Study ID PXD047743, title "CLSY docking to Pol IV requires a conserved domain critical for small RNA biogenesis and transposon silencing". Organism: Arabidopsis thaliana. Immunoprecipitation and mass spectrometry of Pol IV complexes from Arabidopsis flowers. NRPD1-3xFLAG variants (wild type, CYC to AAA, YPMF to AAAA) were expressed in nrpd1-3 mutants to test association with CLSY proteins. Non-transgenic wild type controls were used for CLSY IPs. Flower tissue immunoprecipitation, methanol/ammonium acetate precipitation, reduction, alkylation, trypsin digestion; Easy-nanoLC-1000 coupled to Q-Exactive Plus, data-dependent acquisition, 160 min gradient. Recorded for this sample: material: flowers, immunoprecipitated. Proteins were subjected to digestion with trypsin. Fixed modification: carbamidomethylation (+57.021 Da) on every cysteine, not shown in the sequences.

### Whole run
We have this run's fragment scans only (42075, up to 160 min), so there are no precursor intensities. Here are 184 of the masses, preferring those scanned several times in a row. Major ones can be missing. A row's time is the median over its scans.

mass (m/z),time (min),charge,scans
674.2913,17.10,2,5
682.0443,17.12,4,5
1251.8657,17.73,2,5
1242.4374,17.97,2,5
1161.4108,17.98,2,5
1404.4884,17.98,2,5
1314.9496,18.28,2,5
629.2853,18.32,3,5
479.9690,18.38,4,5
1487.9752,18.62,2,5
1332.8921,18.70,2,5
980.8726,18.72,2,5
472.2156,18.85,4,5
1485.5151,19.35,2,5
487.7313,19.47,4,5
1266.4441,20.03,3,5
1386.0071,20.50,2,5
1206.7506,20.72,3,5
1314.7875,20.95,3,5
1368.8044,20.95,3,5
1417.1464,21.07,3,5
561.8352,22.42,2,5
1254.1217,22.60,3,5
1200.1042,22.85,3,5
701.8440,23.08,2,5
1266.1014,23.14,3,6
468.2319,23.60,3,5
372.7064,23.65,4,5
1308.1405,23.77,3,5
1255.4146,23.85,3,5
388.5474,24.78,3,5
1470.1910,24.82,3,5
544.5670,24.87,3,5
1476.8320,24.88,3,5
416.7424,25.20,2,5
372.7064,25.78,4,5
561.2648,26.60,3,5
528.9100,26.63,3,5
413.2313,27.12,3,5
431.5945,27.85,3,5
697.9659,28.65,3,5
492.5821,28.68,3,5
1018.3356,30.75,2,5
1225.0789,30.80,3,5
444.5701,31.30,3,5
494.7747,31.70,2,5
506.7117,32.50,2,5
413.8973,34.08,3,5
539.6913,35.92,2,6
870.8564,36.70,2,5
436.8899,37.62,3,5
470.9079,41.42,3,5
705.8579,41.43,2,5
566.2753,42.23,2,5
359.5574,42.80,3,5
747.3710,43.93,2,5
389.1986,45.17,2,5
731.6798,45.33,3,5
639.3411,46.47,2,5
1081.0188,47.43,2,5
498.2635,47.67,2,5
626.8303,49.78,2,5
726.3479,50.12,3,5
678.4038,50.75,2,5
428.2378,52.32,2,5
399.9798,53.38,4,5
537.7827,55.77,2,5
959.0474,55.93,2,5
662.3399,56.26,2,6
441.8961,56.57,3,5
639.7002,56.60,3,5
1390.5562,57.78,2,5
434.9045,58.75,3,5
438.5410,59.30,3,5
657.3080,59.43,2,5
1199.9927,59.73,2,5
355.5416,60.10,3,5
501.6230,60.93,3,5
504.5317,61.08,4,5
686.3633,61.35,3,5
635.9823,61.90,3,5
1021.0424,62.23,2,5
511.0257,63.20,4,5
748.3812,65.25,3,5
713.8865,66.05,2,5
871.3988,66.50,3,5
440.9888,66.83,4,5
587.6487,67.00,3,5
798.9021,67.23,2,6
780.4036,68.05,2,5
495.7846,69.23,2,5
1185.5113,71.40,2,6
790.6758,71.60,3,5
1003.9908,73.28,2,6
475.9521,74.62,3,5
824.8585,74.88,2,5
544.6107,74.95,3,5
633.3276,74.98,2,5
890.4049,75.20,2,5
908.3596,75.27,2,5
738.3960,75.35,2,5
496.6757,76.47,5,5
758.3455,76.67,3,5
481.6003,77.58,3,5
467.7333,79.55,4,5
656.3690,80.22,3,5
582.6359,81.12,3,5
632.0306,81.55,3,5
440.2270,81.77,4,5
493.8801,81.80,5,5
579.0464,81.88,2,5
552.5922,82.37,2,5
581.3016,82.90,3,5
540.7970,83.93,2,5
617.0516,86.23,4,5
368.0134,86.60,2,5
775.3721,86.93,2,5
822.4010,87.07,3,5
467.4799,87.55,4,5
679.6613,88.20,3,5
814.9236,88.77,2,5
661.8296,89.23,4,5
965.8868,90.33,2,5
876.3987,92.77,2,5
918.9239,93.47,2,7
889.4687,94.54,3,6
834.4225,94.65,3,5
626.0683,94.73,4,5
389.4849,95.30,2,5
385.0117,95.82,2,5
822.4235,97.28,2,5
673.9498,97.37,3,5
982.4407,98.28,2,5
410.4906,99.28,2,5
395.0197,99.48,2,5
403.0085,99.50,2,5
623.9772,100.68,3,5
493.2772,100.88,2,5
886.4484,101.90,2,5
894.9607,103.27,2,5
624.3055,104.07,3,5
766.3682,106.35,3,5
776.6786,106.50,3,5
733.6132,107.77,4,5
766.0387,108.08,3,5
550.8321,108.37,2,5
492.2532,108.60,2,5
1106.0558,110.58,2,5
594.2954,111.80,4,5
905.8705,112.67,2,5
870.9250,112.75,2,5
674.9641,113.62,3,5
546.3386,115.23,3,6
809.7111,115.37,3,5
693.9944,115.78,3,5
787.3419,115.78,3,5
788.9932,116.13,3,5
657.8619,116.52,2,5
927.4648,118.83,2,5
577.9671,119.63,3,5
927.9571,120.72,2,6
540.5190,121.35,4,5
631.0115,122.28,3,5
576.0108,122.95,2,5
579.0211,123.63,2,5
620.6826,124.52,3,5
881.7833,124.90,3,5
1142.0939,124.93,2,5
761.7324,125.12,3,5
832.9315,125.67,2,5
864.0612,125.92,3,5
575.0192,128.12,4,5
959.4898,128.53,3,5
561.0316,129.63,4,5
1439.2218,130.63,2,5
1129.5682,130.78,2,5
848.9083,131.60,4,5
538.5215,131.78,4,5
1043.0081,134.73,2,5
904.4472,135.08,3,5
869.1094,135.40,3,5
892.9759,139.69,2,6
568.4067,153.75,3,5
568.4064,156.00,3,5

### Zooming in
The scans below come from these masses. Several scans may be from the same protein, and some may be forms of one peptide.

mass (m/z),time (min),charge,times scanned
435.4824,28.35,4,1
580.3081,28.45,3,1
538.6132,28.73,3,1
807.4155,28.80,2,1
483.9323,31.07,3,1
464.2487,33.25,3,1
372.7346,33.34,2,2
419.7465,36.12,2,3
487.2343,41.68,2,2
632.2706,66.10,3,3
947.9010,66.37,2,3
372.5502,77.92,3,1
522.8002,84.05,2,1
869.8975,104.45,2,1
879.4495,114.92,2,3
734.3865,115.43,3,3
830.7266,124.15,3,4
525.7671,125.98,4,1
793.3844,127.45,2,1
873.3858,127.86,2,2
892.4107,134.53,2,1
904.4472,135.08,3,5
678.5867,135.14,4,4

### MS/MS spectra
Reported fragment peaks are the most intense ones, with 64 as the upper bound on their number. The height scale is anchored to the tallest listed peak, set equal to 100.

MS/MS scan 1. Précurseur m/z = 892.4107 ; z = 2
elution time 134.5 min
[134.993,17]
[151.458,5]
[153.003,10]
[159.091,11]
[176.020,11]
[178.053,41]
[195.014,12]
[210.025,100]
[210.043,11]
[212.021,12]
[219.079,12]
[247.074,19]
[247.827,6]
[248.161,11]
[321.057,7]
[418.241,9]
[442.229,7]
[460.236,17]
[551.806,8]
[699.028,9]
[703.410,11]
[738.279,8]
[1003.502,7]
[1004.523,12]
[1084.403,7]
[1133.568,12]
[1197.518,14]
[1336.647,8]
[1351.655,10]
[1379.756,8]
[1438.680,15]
Rank 1: DMVSSMESDVATIGSVR
Confidence: 0.90
Source protein: Protein ACCUMULATION AND REPLICATION OF CHLOROPLASTS 6, chloroplastic (ARC6, Q9FIG9)
Matched peaks: y4+ 418.241 | y7+ 703.410 | y10+ 1004.523 | y11+ 1133.568 | y13+ 1351.655 | y14+ 1438.680 | b2+ 247.074 | a2+ 219.079

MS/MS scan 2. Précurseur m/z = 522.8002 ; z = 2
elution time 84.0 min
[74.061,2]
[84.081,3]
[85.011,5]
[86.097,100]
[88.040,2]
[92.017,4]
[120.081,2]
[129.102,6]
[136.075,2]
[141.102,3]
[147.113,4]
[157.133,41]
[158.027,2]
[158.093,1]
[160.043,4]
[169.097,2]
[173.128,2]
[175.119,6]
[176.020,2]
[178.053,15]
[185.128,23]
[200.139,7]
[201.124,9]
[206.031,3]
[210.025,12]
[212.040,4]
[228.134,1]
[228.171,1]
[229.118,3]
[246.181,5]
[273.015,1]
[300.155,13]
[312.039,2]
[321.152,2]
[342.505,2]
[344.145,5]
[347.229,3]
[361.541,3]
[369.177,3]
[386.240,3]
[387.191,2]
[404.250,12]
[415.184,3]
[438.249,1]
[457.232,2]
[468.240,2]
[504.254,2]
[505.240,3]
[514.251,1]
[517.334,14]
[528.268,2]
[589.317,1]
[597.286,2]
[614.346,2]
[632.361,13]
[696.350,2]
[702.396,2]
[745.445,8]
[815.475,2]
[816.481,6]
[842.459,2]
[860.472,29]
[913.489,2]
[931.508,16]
Rank 1: LADIDIGTVK
Confidence: 0.99
Source protein: Photosynthetic NDH subunit of subcomplex B 1, chloroplastic (PNSB1, Q9S9N6)
Matched peaks: y1+ 147.113 | y2+ 246.181 | y3+ 347.229 | y4+ 404.250 | y5+ 517.334 | y6+ 632.361 | y7+ 745.445 | y8+ 860.472 | y9+ 931.508 | b2+ 185.128 | b3+ 300.155 | b5+ 528.268 | y1-H2O+ 129.102 | y2-H2O+ 228.171 | y4-H2O+ 386.240 | y6-H2O+ 614.346 | y8-H2O+ 842.459 | a2+ 157.133 | internal-TV-CO 173.128 | internal-TV 201.124 | internal-DI 229.118 | internal-DID 344.145 | internal-ADID 415.184 | internal-DIDI 457.232 | immonium T 74.061 | immonium K-NH3 84.081 | immonium L/I 86.097 | immonium D 88.040

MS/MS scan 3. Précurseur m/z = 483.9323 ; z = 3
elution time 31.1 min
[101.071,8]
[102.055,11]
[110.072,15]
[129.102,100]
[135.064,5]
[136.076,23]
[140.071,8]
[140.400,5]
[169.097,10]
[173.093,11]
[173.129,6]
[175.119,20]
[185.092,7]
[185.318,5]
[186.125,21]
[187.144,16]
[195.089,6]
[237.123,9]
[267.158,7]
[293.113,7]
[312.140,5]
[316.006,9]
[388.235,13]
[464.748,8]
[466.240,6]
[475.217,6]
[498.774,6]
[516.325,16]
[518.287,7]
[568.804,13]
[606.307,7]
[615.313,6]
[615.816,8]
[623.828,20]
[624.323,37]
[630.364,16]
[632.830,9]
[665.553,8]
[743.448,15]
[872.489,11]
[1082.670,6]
Rank 1: GKQTYELNKNVR
Confidence: 0.99
Source protein: Photosynthetic NDH subunit of subcomplex B 1, chloroplastic (PNSB1, Q9S9N6)
Matched peaks: y1+ 175.119 | y3+ 388.235 | y4+ 516.325 | y5+ 630.364 | y6+ 743.448 | y7+ 872.489 | y8++ 518.287 | y9++ 568.804 | y10++ 632.830 | b2+ 186.125 | y10-H2O++ 623.828 | y10-NH3++ 624.323 | b2-NH3+ 169.097 | internal-YE 293.113 | immonium Q 101.071 | immonium E 102.055 | immonium Y 136.076

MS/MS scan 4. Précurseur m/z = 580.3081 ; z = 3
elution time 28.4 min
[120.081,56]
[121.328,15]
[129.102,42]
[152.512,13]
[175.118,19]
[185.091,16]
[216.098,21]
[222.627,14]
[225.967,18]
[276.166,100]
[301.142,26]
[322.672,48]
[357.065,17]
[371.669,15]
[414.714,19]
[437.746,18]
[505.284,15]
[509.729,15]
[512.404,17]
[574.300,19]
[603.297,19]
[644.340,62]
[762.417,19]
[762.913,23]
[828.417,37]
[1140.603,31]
Rank 1: SQGPTKPSKPSPGVDTR
Confidence: 0.90
Source protein: NAD(P)H-quinone oxidoreductase subunit T, chloroplastic (ndhT, Q9SMS0)
Matched peaks: y1+ 175.118 | y2+ 276.166 | y6+ 644.340 | y6++ 322.672 | y8+ 828.417 | y8++ 414.714 | y11+ 1140.603 | y15++ 762.417 | b2+ 216.098 | prec-H2O+++ 574.300 | internal-PS 185.091 | y15++ isotope 762.913

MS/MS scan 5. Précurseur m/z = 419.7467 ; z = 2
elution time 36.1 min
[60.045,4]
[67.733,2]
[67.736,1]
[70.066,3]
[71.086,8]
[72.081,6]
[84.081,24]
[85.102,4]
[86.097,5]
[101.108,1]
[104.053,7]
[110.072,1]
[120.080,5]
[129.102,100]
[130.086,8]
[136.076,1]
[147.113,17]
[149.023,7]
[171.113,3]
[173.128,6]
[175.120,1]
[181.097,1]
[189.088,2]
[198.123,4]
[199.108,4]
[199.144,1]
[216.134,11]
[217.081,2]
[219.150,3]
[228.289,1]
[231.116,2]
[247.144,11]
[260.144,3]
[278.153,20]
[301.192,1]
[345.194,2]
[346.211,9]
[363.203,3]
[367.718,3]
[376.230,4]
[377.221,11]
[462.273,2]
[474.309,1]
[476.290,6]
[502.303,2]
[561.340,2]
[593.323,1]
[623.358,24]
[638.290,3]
Rank 1: SKFVVMK
Confidence: 0.99
Source protein: Prohibitin-3, mitochondrial (PHB3, O04331) (or a close relative)
Matched peaks: y1+ 147.113 | y2+ 278.153 | y3+ 377.221 | y4+ 476.290 | y5+ 623.358 | y6++ 376.230 | b2+ 216.134 | b3+ 363.203 | b4+ 462.273 | b5+ 561.340 | y1-H2O+ 129.102 | y1-NH3+ 130.086 | y2-H2O+ 260.144 | y6-NH3++ 367.718 | b2-H2O+ 198.123 | b2-NH3+ 199.108 | b3-H2O+ 345.194 | a1+ 60.045 | internal-VV 199.144 | internal-FV-CO 219.150 | internal-VM 231.116 | internal-FV 247.144 | internal-FVV 346.211 | internal-KFVV 474.309 | immonium V 72.081 | immonium K-NH3 84.081 | immonium K 101.108 | immonium M 104.053 | immonium F 120.080

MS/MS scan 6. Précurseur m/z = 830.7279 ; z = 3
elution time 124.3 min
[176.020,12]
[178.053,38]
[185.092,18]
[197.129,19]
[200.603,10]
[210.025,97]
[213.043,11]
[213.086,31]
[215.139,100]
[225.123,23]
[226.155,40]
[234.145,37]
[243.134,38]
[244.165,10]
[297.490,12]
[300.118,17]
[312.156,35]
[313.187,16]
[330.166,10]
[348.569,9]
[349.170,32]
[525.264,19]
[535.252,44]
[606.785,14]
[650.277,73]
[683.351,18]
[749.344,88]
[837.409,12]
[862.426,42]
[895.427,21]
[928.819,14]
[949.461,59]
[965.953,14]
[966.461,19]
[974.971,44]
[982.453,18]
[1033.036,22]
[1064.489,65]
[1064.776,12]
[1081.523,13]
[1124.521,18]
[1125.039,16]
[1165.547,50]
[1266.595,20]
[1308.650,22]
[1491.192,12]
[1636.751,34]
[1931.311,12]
Rank 1: EISPDPKSPSWTTDSLVDWDSK
Confidence: 0.99
Source protein: Beta-D-glucopyranosyl abscisate beta-glucosidase (BGLU18, Q9SE50)
Matched peaks: y2+ 234.145 | y3+ 349.170 | y4+ 535.252 | y5+ 650.277 | y6+ 749.344 | y7+ 862.426 | y8+ 949.461 | y9+ 1064.489 | y10+ 1165.547 | y11+ 1266.595 | y14+ 1636.751 | y17++ 974.971 | y20++ 1124.521 | b2+ 243.134 | b3+ 330.166 | y17-H2O++ 965.953 | y17-NH3++ 966.461 | b2-H2O+ 225.123 | b3-H2O+ 312.156 | b8-NH3+ 837.409 | a2+ 215.139 | internal-SP 185.092 | internal-PD 213.086 | internal-PK 226.155 | internal-SPD 300.118 | internal-PKS 313.187 | internal-PDPKS 525.264 | internal-PKSPSW 683.351

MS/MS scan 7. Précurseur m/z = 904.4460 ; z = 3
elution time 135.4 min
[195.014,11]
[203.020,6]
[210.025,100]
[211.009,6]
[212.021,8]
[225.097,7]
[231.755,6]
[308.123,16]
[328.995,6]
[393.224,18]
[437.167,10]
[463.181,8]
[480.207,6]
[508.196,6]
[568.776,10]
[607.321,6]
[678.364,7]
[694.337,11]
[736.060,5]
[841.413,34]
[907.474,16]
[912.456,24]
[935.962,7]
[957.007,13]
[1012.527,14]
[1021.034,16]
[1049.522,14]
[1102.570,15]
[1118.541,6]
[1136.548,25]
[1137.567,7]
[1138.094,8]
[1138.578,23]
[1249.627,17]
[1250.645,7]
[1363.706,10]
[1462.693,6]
Rank 1: SGYEAYQVSHNLLLSHAYAVDAFR
Confidence: 0.99
Source protein: Beta-D-glucopyranosyl abscisate beta-glucosidase (BGLU18, Q9SE50)
Matched peaks: y3+ 393.224 | y5+ 607.321 | y6+ 678.364 | y7+ 841.413 | y8+ 912.456 | y9+ 1049.522 | y10+ 1136.548 | y10++ 568.776 | y11+ 1249.627 | y16++ 907.474 | y17++ 957.007 | y18++ 1021.034 | y19++ 1102.570 | y20++ 1138.094 | b3+ 308.123 | b4+ 437.167 | b5+ 508.196 | b13+ 1462.693 | b17++ 935.962 | y10-H2O+ 1118.541 | y18-NH3++ 1012.527 | a5+ 480.207 | internal-SH 225.097

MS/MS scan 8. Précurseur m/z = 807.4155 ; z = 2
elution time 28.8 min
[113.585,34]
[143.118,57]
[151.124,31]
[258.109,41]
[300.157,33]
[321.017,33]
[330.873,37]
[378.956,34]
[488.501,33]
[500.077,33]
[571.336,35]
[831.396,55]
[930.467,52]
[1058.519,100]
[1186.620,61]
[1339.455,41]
Rank 1: AVEQKQVAQQEAER
Confidence: 0.90
Source protein: Prohibitin-3, mitochondrial (PHB3, O04331)
Matched peaks: y7+ 831.396 | y8+ 930.467 | y9+ 1058.519 | y10+ 1186.620 | b3+ 300.157 | a2+ 143.118 | internal-EQ 258.109

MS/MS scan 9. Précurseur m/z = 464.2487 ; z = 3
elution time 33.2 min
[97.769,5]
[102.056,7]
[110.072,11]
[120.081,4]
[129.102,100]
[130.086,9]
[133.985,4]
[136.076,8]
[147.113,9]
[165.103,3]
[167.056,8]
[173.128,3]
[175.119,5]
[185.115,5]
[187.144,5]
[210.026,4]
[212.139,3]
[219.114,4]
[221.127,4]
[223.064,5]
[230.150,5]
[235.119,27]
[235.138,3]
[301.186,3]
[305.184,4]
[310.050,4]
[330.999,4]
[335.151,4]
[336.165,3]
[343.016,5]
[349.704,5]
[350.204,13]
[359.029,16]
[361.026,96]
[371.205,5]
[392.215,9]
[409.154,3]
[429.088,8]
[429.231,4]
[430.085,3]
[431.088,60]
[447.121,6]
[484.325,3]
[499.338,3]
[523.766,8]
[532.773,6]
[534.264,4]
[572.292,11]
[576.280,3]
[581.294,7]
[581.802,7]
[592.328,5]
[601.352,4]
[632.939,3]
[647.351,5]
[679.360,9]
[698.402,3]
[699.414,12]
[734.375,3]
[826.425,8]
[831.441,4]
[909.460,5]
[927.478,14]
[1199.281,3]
Rank 1: TKPHTFSSISGTK
Confidence: 0.99
Source protein: Prohibitin-3, mitochondrial (PHB3, O04331)
Matched peaks: y1+ 147.113 | y3+ 305.184 | y4+ 392.215 | y6+ 592.328 | y7+ 679.360 | y8+ 826.425 | y9+ 927.478 | y10++ 532.773 | y11++ 581.294 | b2+ 230.150 | b11++ 572.292 | y1-H2O+ 129.102 | y1-NH3+ 130.086 | y9-H2O+ 909.460 | y10-H2O++ 523.766 | b2-H2O+ 212.139 | internal-PHT 336.165 | immonium H 110.072 | immonium F 120.081

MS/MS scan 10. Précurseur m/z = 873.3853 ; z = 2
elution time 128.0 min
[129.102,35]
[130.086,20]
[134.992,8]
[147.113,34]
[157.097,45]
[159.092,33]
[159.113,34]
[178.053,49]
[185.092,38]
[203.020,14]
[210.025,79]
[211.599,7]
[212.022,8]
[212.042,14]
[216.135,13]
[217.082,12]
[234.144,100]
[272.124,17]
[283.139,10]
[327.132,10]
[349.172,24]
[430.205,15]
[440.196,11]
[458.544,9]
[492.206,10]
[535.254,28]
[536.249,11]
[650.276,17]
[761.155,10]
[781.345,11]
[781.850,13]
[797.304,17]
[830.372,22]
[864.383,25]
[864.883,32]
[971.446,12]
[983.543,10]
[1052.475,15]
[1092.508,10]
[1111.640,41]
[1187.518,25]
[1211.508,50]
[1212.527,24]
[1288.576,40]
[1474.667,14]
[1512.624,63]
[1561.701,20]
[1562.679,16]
Against scan 6, the neutral mass is about 744.41 Da lighter. Shared peaks include that scan's y2+, y3+, y4+ and y5+.
Rank 1: SPSWTTDSLVDWDSK and a sodium ion in place of a proton (+21.982 Da), position not fixed by the fragments
Confidence: 0.90
Source protein: Beta-D-glucopyranosyl abscisate beta-glucosidase (BGLU18, Q9SE50)
Matched peaks: y1+ 147.113 | y2+ 234.144 | y3+ 349.172 | y4+ 535.254 | y5+ 650.276 | y10+ 1187.518 | y11+ 1288.576 | y12+ 1474.667 | y13+ 1561.701 | y13++ 781.345 | b2+ 185.092 | b3+ 272.124 | b7+ 797.304 | b11+ 1211.508 | b13+ 1512.624 | y1-H2O+ 129.102 | y1-NH3+ 130.086 | y2-H2O+ 216.135 | b4-H2O+ 440.196 | a2+ 157.097 | prec-H2O++ 864.383 | prec-NH3++ 864.883 | immonium W 159.092 | y13++ isotope 781.850

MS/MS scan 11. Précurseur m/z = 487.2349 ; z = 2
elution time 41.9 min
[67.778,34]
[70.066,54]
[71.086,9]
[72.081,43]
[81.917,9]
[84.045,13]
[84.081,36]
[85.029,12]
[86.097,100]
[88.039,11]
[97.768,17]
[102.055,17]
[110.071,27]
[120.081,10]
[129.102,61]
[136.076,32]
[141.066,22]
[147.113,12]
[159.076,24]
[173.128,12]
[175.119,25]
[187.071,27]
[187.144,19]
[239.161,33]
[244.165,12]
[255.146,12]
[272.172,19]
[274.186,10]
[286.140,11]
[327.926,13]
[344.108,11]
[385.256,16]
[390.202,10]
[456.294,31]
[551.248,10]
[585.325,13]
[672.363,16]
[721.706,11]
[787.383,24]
Rank 1: ADDSEALPR
Confidence: 0.99
Source protein: Protein ACCUMULATION AND REPLICATION OF CHLOROPLASTS 6, chloroplastic (ARC6, Q9FIG9)
Matched peaks: y1+ 175.119 | y2+ 272.172 | y3+ 385.256 | y4+ 456.294 | y6+ 672.363 | b2+ 187.071 | y2-NH3+ 255.146 | a2+ 159.076 | immonium P 70.066 | immonium E-H2O 84.045 | immonium L/I 86.097 | immonium D 88.039 | immonium E 102.055

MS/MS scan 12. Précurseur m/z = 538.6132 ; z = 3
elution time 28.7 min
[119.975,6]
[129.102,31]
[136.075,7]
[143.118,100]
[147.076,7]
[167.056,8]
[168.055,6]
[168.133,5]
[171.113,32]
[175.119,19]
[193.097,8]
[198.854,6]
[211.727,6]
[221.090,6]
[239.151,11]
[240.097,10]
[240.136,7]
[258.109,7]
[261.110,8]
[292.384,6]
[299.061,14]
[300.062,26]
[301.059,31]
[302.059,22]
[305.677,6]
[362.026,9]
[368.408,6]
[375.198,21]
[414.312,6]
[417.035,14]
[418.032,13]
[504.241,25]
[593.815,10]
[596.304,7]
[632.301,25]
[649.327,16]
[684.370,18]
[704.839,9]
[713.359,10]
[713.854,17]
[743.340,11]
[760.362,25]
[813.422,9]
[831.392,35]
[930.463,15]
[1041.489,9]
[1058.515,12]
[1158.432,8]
The same neutral mass as scan 8, in a different charge state and at about the same time. Recurring here: scan 8's y7+, y8+ and y9+.
Rank 1: AVEQKQVAQQEAER
Confidence: 0.99
Source protein: Prohibitin-3, mitochondrial (PHB3, O04331)
Matched peaks: y1+ 175.119 | y3+ 375.198 | y4+ 504.241 | y5+ 632.301 | y6+ 760.362 | y7+ 831.392 | y8+ 930.463 | y9+ 1058.515 | y10++ 593.815 | b2+ 171.113 | b6+ 684.370 | y6-NH3+ 743.340 | y9-NH3+ 1041.489 | y11-NH3++ 649.327 | y12-H2O++ 713.359 | y12-NH3++ 713.854 | a2+ 143.118 | internal-EQ-H2O 240.097 | internal-EQ 258.109

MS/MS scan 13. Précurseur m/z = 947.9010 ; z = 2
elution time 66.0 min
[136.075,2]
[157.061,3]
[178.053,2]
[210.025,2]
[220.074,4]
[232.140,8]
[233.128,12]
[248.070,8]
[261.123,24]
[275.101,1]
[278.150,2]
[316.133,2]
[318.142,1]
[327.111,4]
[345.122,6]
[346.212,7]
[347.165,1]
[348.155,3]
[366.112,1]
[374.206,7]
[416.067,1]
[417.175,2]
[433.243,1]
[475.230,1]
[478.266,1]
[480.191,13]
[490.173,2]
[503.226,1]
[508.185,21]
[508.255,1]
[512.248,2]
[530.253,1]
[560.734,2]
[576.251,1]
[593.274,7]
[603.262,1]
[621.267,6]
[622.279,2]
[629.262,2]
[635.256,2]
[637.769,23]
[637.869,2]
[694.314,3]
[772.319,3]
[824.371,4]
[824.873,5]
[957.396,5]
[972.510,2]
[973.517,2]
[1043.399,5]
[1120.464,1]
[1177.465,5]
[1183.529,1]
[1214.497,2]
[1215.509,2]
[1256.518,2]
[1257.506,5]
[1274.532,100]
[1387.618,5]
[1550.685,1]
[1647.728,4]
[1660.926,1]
Rank 1: CSPYIPGYGQHCQDGR
Confidence: 0.99
Source protein: Beta-D-glucopyranosyl abscisate beta-glucosidase (BGLU18, Q9SE50)
Matched peaks: y2+ 232.140 | y3+ 347.165 | y4+ 475.230 | y5+ 635.256 | y6+ 772.319 | y8+ 957.396 | y9+ 1120.464 | y9++ 560.734 | y11+ 1274.532 | y11++ 637.769 | y12+ 1387.618 | y12++ 694.314 | y13+ 1550.685 | y14+ 1647.728 | y14++ 824.371 | b2+ 248.070 | b3+ 345.122 | b4+ 508.185 | b5+ 621.267 | y11-H2O+ 1256.518 | y11-NH3+ 1257.506 | y11-NH3++ 629.262 | b3-H2O+ 327.111 | b4-H2O+ 490.173 | b5-H2O+ 603.262 | a2+ 220.074 | a4+ 480.191 | a5+ 593.274 | internal-PY-CO 233.128 | internal-PY 261.123 | internal-PGY 318.142 | internal-SPY 348.155 | internal-PYI 374.206 | internal-PGYGQ 503.226 | immonium Y 136.075 | y14++ isotope 824.873

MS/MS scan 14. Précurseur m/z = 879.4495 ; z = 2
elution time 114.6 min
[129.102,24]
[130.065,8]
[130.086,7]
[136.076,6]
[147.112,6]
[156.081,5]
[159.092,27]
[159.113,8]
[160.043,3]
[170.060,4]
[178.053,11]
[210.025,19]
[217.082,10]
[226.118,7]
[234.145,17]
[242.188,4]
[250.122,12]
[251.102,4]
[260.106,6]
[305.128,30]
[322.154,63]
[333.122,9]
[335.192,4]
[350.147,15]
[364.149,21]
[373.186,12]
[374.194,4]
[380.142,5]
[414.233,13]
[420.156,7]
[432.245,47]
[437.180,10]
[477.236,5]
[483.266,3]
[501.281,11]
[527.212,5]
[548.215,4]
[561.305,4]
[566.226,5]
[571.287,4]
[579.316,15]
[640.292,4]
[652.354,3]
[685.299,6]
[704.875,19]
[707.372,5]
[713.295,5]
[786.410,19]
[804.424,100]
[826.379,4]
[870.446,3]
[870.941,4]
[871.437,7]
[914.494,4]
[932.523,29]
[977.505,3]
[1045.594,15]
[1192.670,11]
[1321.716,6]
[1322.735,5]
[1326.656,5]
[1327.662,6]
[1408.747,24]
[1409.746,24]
Rank 1: WYSEFLKPQFPTSK
Confidence: 0.99
Source protein: Beta-D-glucopyranosyl abscisate beta-glucosidase (BGLU18, Q9SE50)
Matched peaks: y1+ 147.112 | y2+ 234.145 | y3+ 335.192 | y4+ 432.245 | y5+ 579.316 | y6+ 707.372 | y7+ 804.424 | y8+ 932.523 | y9+ 1045.594 | y10+ 1192.670 | y11+ 1321.716 | y12+ 1408.747 | y12++ 704.875 | y13++ 786.410 | b2+ 350.147 | b3+ 437.180 | b4+ 566.226 | b5+ 713.295 | b6+ 826.379 | b10+ 1326.656 | y1-H2O+ 129.102 | y1-NH3+ 130.086 | y4-H2O+ 414.233 | y5-H2O+ 561.305 | y11-H2O++ 652.354 | b4-H2O+ 548.215 | a2+ 322.154 | a5+ 685.299 | prec-H2O++ 870.446 | prec-NH3++ 870.941 | internal-SE 217.082 | internal-PQ 226.118 | internal-LK 242.188 | internal-YS 251.102 | internal-SEF 364.149 | internal-PQF 373.186 | internal-YSE 380.142 | internal-SEFL 477.236 | internal-KPQF 501.281 | internal-YSEF 527.212 | internal-PQFPT 571.287 | immonium Y 136.076 | immonium W 159.092 | prec-NH3++ isotope 871.437 | b10+ isotope 1327.662 | y12+ isotope 1409.746

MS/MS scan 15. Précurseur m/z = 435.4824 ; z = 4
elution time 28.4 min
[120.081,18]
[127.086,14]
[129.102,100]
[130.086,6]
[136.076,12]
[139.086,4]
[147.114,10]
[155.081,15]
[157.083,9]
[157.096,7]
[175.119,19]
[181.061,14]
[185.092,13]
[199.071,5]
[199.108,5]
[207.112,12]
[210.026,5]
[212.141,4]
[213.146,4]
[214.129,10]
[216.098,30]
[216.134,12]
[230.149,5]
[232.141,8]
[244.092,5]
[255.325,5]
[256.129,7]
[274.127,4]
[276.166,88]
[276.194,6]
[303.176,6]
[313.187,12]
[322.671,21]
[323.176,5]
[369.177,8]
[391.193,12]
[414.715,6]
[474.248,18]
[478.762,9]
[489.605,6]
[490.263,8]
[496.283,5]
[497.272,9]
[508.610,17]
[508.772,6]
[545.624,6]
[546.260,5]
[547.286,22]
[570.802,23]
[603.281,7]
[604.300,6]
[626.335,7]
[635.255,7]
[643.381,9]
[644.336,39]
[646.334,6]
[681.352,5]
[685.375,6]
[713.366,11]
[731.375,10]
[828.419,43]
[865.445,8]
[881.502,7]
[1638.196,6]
Same neutral mass as scan 4, at another charge and at about the same time. Shared peaks include scan 4's b2+, y1+, y2+, y6+, y6++, y8+ and y8++.
Rank 1: SQGPTKPSKPSPGVDTR
Confidence: 0.99
Source protein: NAD(P)H-quinone oxidoreductase subunit T, chloroplastic (ndhT, Q9SMS0)
Matched peaks: y1+ 175.119 | y2+ 276.166 | y3+ 391.193 | y4+ 490.263 | y5+ 547.286 | y6+ 644.336 | y6++ 322.671 | y7+ 731.375 | y8+ 828.419 | y8++ 414.715 | y9++ 478.762 | y11++ 570.802 | y13++ 685.375 | y14+++ 489.605 | y15+++ 508.610 | b2+ 216.098 | y7-H2O+ 713.366 | b2-NH3+ 199.071 | internal-GP-CO 127.086 | internal-GV-CO 129.102 | internal-GP 155.081 | internal-GV 157.096 | internal-PS 185.092 | internal-PT 199.108 | internal-TK-H2O 212.141 | internal-SK 216.134 | internal-TK 230.149 | internal-GPT 256.129 | internal-KPS 313.187 | internal-PGVD 369.177 | internal-PSKPS 497.272

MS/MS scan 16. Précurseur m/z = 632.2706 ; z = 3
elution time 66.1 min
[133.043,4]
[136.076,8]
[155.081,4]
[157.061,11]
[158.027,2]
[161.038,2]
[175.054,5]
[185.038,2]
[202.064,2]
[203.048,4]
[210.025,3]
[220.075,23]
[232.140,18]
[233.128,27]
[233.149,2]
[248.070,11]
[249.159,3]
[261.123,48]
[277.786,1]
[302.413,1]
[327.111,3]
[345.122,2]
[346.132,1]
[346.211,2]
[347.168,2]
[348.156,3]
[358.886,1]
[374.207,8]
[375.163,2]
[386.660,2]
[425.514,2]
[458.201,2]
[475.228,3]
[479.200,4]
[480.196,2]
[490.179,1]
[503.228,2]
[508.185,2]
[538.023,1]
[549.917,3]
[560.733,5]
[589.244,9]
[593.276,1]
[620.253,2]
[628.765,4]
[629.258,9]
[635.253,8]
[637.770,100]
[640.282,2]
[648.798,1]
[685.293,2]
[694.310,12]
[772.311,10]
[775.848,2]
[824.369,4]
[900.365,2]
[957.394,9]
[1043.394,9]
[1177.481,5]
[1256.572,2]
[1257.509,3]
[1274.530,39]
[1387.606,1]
The same neutral mass as scan 13, in a different charge state and at about the same time. Recurring here: scan 13's y6+, y8+, y9++, y11+, y11++, y12+, y12++ and y14++.
Rank 1: CSPYIPGYGQHCQDGR
Confidence: 0.99
Source protein: Beta-D-glucopyranosyl abscisate beta-glucosidase (BGLU18, Q9SE50)
Matched peaks: y2+ 232.140 | y3+ 347.168 | y4+ 475.228 | y5+ 635.253 | y6+ 772.311 | y6++ 386.660 | y7+ 900.365 | y8+ 957.394 | y8++ 479.200 | y9++ 560.733 | y10+ 1177.481 | y10++ 589.244 | y11+ 1274.530 | y11++ 637.770 | y12+ 1387.606 | y12++ 694.310 | y13++ 775.848 | y14++ 824.369 | y14+++ 549.917 | b2+ 248.070 | b3+ 345.122 | b4+ 508.185 | y4-NH3+ 458.201 | y11-NH3+ 1257.509 | y11-H2O++ 628.765 | y11-NH3++ 629.258 | b3-H2O+ 327.111 | b4-H2O+ 490.179 | a1+ 133.043 | a2+ 220.075 | internal-PG 155.081 | internal-PY-CO 233.128 | internal-PY 261.123 | internal-SPY 348.156 | internal-PYI 374.207 | internal-PGYG 375.163 | internal-PGYGQH 640.282 | immonium Y 136.076

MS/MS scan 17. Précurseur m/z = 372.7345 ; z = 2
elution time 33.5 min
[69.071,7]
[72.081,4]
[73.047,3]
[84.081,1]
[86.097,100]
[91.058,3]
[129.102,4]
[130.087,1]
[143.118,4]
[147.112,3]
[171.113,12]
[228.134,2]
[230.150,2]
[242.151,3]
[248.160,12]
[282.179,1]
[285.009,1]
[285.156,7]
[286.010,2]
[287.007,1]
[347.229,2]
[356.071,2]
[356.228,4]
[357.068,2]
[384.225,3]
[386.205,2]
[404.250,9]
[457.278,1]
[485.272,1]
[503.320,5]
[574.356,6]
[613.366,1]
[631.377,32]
Rank 1: IGAVGVTK
Confidence: 0.99
Source protein: Outer envelope pore protein 16-1, chloroplastic (OEP161, Q9ZV24)
Matched peaks: y1+ 147.112 | y2+ 248.160 | y3+ 347.229 | y4+ 404.250 | y5+ 503.320 | y6+ 574.356 | y7+ 631.377 | b2+ 171.113 | b3+ 242.151 | y1-H2O+ 129.102 | y1-NH3+ 130.087 | y2-H2O+ 230.150 | y7-H2O+ 613.366 | a2+ 143.118 | internal-GAV 228.134 | internal-GAVG 285.156 | immonium V 72.081 | immonium K-NH3 84.081 | immonium L/I 86.097

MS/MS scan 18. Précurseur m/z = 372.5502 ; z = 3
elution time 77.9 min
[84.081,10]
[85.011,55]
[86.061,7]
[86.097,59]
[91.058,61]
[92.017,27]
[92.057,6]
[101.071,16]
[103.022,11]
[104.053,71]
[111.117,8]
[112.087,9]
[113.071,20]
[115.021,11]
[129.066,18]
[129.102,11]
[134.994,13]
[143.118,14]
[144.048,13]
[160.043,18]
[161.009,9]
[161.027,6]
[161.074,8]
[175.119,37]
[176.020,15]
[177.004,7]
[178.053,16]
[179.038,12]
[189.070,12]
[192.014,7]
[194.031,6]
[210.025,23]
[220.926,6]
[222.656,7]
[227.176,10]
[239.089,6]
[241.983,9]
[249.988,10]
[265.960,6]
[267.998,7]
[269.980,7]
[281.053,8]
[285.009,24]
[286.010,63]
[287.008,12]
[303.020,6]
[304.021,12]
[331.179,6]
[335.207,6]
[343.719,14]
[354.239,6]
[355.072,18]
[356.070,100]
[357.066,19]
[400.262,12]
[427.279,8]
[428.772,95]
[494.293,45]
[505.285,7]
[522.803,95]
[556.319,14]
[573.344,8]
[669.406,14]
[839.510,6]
Rank 1: AGMGLIELRR
Confidence: 0.99
Source protein: Prohibitin-3, mitochondrial (PHB3, O04331) (or a close relative)
Matched peaks: y1+ 175.119 | y3++ 222.656 | y4+ 573.344 | y5++ 343.719 | y6++ 400.262 | y7++ 428.772 | y8++ 494.293 | y9++ 522.803 | b2+ 129.066 | y3-NH3+ 427.279 | y4-NH3+ 556.319 | y5-NH3+ 669.406 | y5-NH3++ 335.207 | y7-NH3+ 839.510 | a2+ 101.071 | internal-GM-CO 161.074 | internal-GM 189.070 | internal-LI 227.176 | immonium L/I 86.097 | immonium M 104.053 | immonium R-NH3 112.087

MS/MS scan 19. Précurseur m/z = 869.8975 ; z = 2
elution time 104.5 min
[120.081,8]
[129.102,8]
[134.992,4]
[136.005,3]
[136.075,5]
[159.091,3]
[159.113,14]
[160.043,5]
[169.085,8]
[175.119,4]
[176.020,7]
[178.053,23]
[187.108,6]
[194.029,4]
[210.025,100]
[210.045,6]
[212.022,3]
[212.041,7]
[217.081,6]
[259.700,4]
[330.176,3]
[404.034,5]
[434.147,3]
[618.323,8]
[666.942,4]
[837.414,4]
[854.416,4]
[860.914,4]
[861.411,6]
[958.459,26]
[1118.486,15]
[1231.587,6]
Rank 1: SLFCLCPAGDTPSSAR
Confidence: 0.90
Source protein: hypothetical protein (AT9943_LOCUS19346, A0A7G2FF47)
Matched peaks: y1+ 175.119 | y6+ 618.323 | y9+ 861.411 | y10+ 958.459 | y11+ 1118.486 | y12+ 1231.587 | b3-H2O+ 330.176 | immonium F 120.081

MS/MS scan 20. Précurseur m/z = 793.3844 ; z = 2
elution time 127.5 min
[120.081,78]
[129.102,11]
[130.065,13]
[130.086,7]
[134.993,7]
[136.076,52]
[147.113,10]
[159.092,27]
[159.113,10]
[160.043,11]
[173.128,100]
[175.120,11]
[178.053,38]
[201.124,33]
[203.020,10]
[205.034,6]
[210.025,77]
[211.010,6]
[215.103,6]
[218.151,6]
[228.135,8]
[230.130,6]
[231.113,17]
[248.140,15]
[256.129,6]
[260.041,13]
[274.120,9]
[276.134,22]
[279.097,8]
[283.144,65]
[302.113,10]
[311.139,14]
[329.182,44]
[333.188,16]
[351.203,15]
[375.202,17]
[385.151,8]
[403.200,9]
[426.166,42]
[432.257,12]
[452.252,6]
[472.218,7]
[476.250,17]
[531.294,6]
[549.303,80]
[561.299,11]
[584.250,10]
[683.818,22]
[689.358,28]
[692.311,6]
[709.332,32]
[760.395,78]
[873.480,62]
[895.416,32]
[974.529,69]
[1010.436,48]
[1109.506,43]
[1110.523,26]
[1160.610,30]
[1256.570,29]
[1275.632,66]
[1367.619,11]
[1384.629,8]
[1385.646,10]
Rank 1: FYDWTLAQEVASR
Confidence: 0.99
Source protein: NAD(P)H-quinone oxidoreductase subunit T, chloroplastic (ndhT, Q9SMS0)
Matched peaks: y1+ 175.120 | y3+ 333.188 | y4+ 432.257 | y5+ 561.299 | y6+ 689.358 | y7+ 760.395 | y8+ 873.480 | y9+ 974.529 | y10+ 1160.610 | y11+ 1275.632 | b2+ 311.139 | b3+ 426.166 | a2+ 283.144 | internal-DW-CO 274.120 | internal-YD 279.097 | internal-DW 302.113 | immonium F 120.081 | immonium Y 136.076 | immonium W 159.092
Probable second peptide in the scan: TVQFVDWCPTGFK, 2+, precursor 792.88. Ions: y1+ 147.113 | b2+ 201.124 | b3+ 329.182 | y3+ 351.203 | y4+ 452.252 | b4+ 476.250 | y5+ 549.303 | y6+ 709.332 | y7+ 895.416 | y8+ 1010.436 | y9+ 1109.506 | y10+ 1256.570 | y11+ 1384.629

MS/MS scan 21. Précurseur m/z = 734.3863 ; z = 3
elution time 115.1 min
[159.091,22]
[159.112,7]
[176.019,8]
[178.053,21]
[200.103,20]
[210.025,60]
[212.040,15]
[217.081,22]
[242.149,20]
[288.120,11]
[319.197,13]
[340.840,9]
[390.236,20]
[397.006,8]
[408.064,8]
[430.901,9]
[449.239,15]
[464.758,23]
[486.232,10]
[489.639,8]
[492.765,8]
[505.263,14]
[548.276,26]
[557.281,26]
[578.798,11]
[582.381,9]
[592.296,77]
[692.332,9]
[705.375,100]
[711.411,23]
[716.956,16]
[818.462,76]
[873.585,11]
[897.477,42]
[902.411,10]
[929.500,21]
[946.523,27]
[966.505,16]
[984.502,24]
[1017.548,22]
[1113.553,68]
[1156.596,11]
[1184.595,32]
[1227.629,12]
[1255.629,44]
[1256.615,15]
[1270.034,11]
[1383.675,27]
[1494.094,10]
Rank 1: AAVIRAEGESEAAQLISDATAK
Confidence: 0.99
Source protein: Prohibitin-3, mitochondrial (PHB3, O04331) (or a close relative)
Matched peaks: y3+ 319.197 | y4+ 390.236 | y5+ 505.263 | y6+ 592.296 | y7+ 705.375 | y8+ 818.462 | y9+ 946.523 | y10+ 1017.548 | b3+ 242.149 | b6+ 582.381 | b7+ 711.411 | b9+ 897.477 | b9++ 449.239 | b10+ 984.502 | b10++ 492.765 | b11+ 1113.553 | b11++ 557.281 | b12+ 1184.595 | b13+ 1255.629 | b14+ 1383.675 | y9-NH3+ 929.500 | y9-H2O++ 464.758 | b10-H2O+ 966.505 | b11-H2O++ 548.276 | a12+ 1156.596 | a13+ 1227.629 | internal-AQ 200.103 | internal-ES 217.081 | internal-SEA 288.120

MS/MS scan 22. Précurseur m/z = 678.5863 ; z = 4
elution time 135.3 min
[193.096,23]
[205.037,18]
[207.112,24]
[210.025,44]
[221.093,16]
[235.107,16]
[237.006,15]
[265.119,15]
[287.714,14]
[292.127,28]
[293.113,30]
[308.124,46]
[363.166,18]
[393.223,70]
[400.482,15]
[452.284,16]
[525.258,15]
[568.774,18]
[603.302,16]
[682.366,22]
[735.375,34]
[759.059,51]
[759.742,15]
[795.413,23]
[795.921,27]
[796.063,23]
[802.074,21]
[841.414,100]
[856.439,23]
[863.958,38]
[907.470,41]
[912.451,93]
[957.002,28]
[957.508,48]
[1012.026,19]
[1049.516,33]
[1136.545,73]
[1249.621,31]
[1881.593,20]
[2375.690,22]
Same neutral mass as scan 7, at another charge and at about the same time. The peaks in common include scan 7's y7+, y8+, y9+, y10+, y10++, y11+, y16++ and y17++.
Rank 1: SGYEAYQVSHNLLLSHAYAVDAFR
Confidence: 0.99
Source protein: Beta-D-glucopyranosyl abscisate beta-glucosidase (BGLU18, Q9SE50)
Matched peaks: y3+ 393.223 | y7+ 841.414 | y8+ 912.451 | y9+ 1049.516 | y9++ 525.258 | y10+ 1136.545 | y10++ 568.774 | y11+ 1249.621 | y14++ 795.413 | y15++ 863.958 | y16++ 907.470 | y17++ 957.002 | y20+++ 759.059 | y21+++ 802.074 | y22+++ 856.439 | b3+ 308.124 | b20+++ 735.375 | y18-H2O++ 1012.026 | internal-GY-CO 193.096 | internal-AY-CO 207.112 | internal-GY 221.093 | internal-AY 235.107 | internal-YE-CO 265.119 | internal-YQ 292.127 | internal-YE 293.113 | internal-AYQ 363.166 | y14++ isotope 795.921 | y17++ isotope 957.508

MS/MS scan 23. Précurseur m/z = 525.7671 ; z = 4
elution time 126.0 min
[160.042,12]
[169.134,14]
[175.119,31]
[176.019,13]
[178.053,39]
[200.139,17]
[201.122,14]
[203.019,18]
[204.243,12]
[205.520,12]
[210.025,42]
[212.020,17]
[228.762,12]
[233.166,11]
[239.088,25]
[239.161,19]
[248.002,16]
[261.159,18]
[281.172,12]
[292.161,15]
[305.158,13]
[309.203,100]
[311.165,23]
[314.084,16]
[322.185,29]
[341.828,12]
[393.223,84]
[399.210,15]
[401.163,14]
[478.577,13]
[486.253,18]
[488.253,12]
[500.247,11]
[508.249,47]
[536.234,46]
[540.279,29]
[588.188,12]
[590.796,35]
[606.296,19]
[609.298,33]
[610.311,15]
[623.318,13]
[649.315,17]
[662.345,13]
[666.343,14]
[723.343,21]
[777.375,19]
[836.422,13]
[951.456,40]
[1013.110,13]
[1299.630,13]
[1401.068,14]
Rank 1: YKEDIQLMKDLNTDAFR
Confidence: 0.99
Source protein: Beta-D-glucopyranosyl abscisate beta-glucosidase (BGLU18, Q9SE50)
Matched peaks: y1+ 175.119 | y2+ 322.185 | y3+ 393.223 | y4+ 508.249 | y5+ 609.298 | y5++ 305.158 | y6+ 723.343 | y7+ 836.422 | y8+ 951.456 | y9++ 540.279 | y11++ 662.345 | b2+ 292.161 | b4+ 536.234 | b5+ 649.315 | b6+ 777.375 | internal-KEDI 486.253 | internal-LMKD 488.253

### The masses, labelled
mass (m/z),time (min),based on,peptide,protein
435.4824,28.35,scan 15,SQGPTKPSKPSPGVDTR,ndhT
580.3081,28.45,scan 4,SQGPTKPSKPSPGVDTR,ndhT
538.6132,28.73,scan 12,AVEQKQVAQQEAER,PHB3
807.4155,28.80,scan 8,AVEQKQVAQQEAER,PHB3
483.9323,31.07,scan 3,GKQTYELNKNVR,PNSB1
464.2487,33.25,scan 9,TKPHTFSSISGTK,PHB3
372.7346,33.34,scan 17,IGAVGVTK,OEP161
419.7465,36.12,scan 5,SKFVVMK,PHB3 (or a close relative)
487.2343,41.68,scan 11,ADDSEALPR,ARC6
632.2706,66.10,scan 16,CSPYIPGYGQHCQDGR,BGLU18
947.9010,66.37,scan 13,CSPYIPGYGQHCQDGR,BGLU18
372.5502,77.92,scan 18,AGMGLIELRR,PHB3 (or a close relative)
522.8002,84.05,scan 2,LADIDIGTVK,PNSB1
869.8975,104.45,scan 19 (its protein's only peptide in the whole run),SLFCLCPAGDTPSSAR,hypothetical protein (A0A7G2FF47) (rests on one peptide)
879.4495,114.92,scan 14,WYSEFLKPQFPTSK,BGLU18
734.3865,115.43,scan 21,AAVIRAEGESEAAQLISDATAK,PHB3 (or a close relative)
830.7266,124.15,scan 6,EISPDPKSPSWTTDSLVDWDSK,BGLU18
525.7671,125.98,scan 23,YKEDIQLMKDLNTDAFR,BGLU18
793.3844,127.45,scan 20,FYDWTLAQEVASR,ndhT
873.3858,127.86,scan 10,SPSWTTDSLVDWDSK with a sodium ion in place of a proton (+21.982 Da) (unlocalised),BGLU18
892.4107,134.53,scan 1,DMVSSMESDVATIGSVR,ARC6
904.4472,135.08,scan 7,SGYEAYQVSHNLLLSHAYAVDAFR,BGLU18
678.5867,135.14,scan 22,SGYEAYQVSHNLLLSHAYAVDAFR,BGLU18

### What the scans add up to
- Scans 1 and 11: 2 peptides of Protein ACCUMULATION AND REPLICATION OF CHLOROPLASTS 6, chloroplastic (ARC6, Q9FIG9). These scans cover residues 648-673 of its 801 residues.
- Scans 2 and 3: 2 peptides of Photosynthetic NDH subunit of subcomplex B 1, chloroplastic (PNSB1, Q9S9N6). These scans cover residues 156-167 and 439-448 of its 461 residues.
- Scans 4, 15 and 20: 2 peptides of NAD(P)H-quinone oxidoreductase subunit T, chloroplastic (ndhT, Q9SMS0). These scans cover residues 46-62 and 167-179 of its 249 residues.
- Scans 5, 8, 9, 12, 18 and 21: 5 peptides of Prohibitin-3, mitochondrial (PHB3, O04331). These scans cover residues 76-88, 187-207 and 214-245 of its 277 residues. 3 of the peptides could also come from a close relative.
- Scans 6, 7, 10, 13, 14, 16, 22 and 23: 6 peptides of Beta-D-glucopyranosyl abscisate beta-glucosidase (BGLU18, Q9SE50). These scans cover residues 99-115, 226-265, 358-379 and 510-523 of its 528 residues.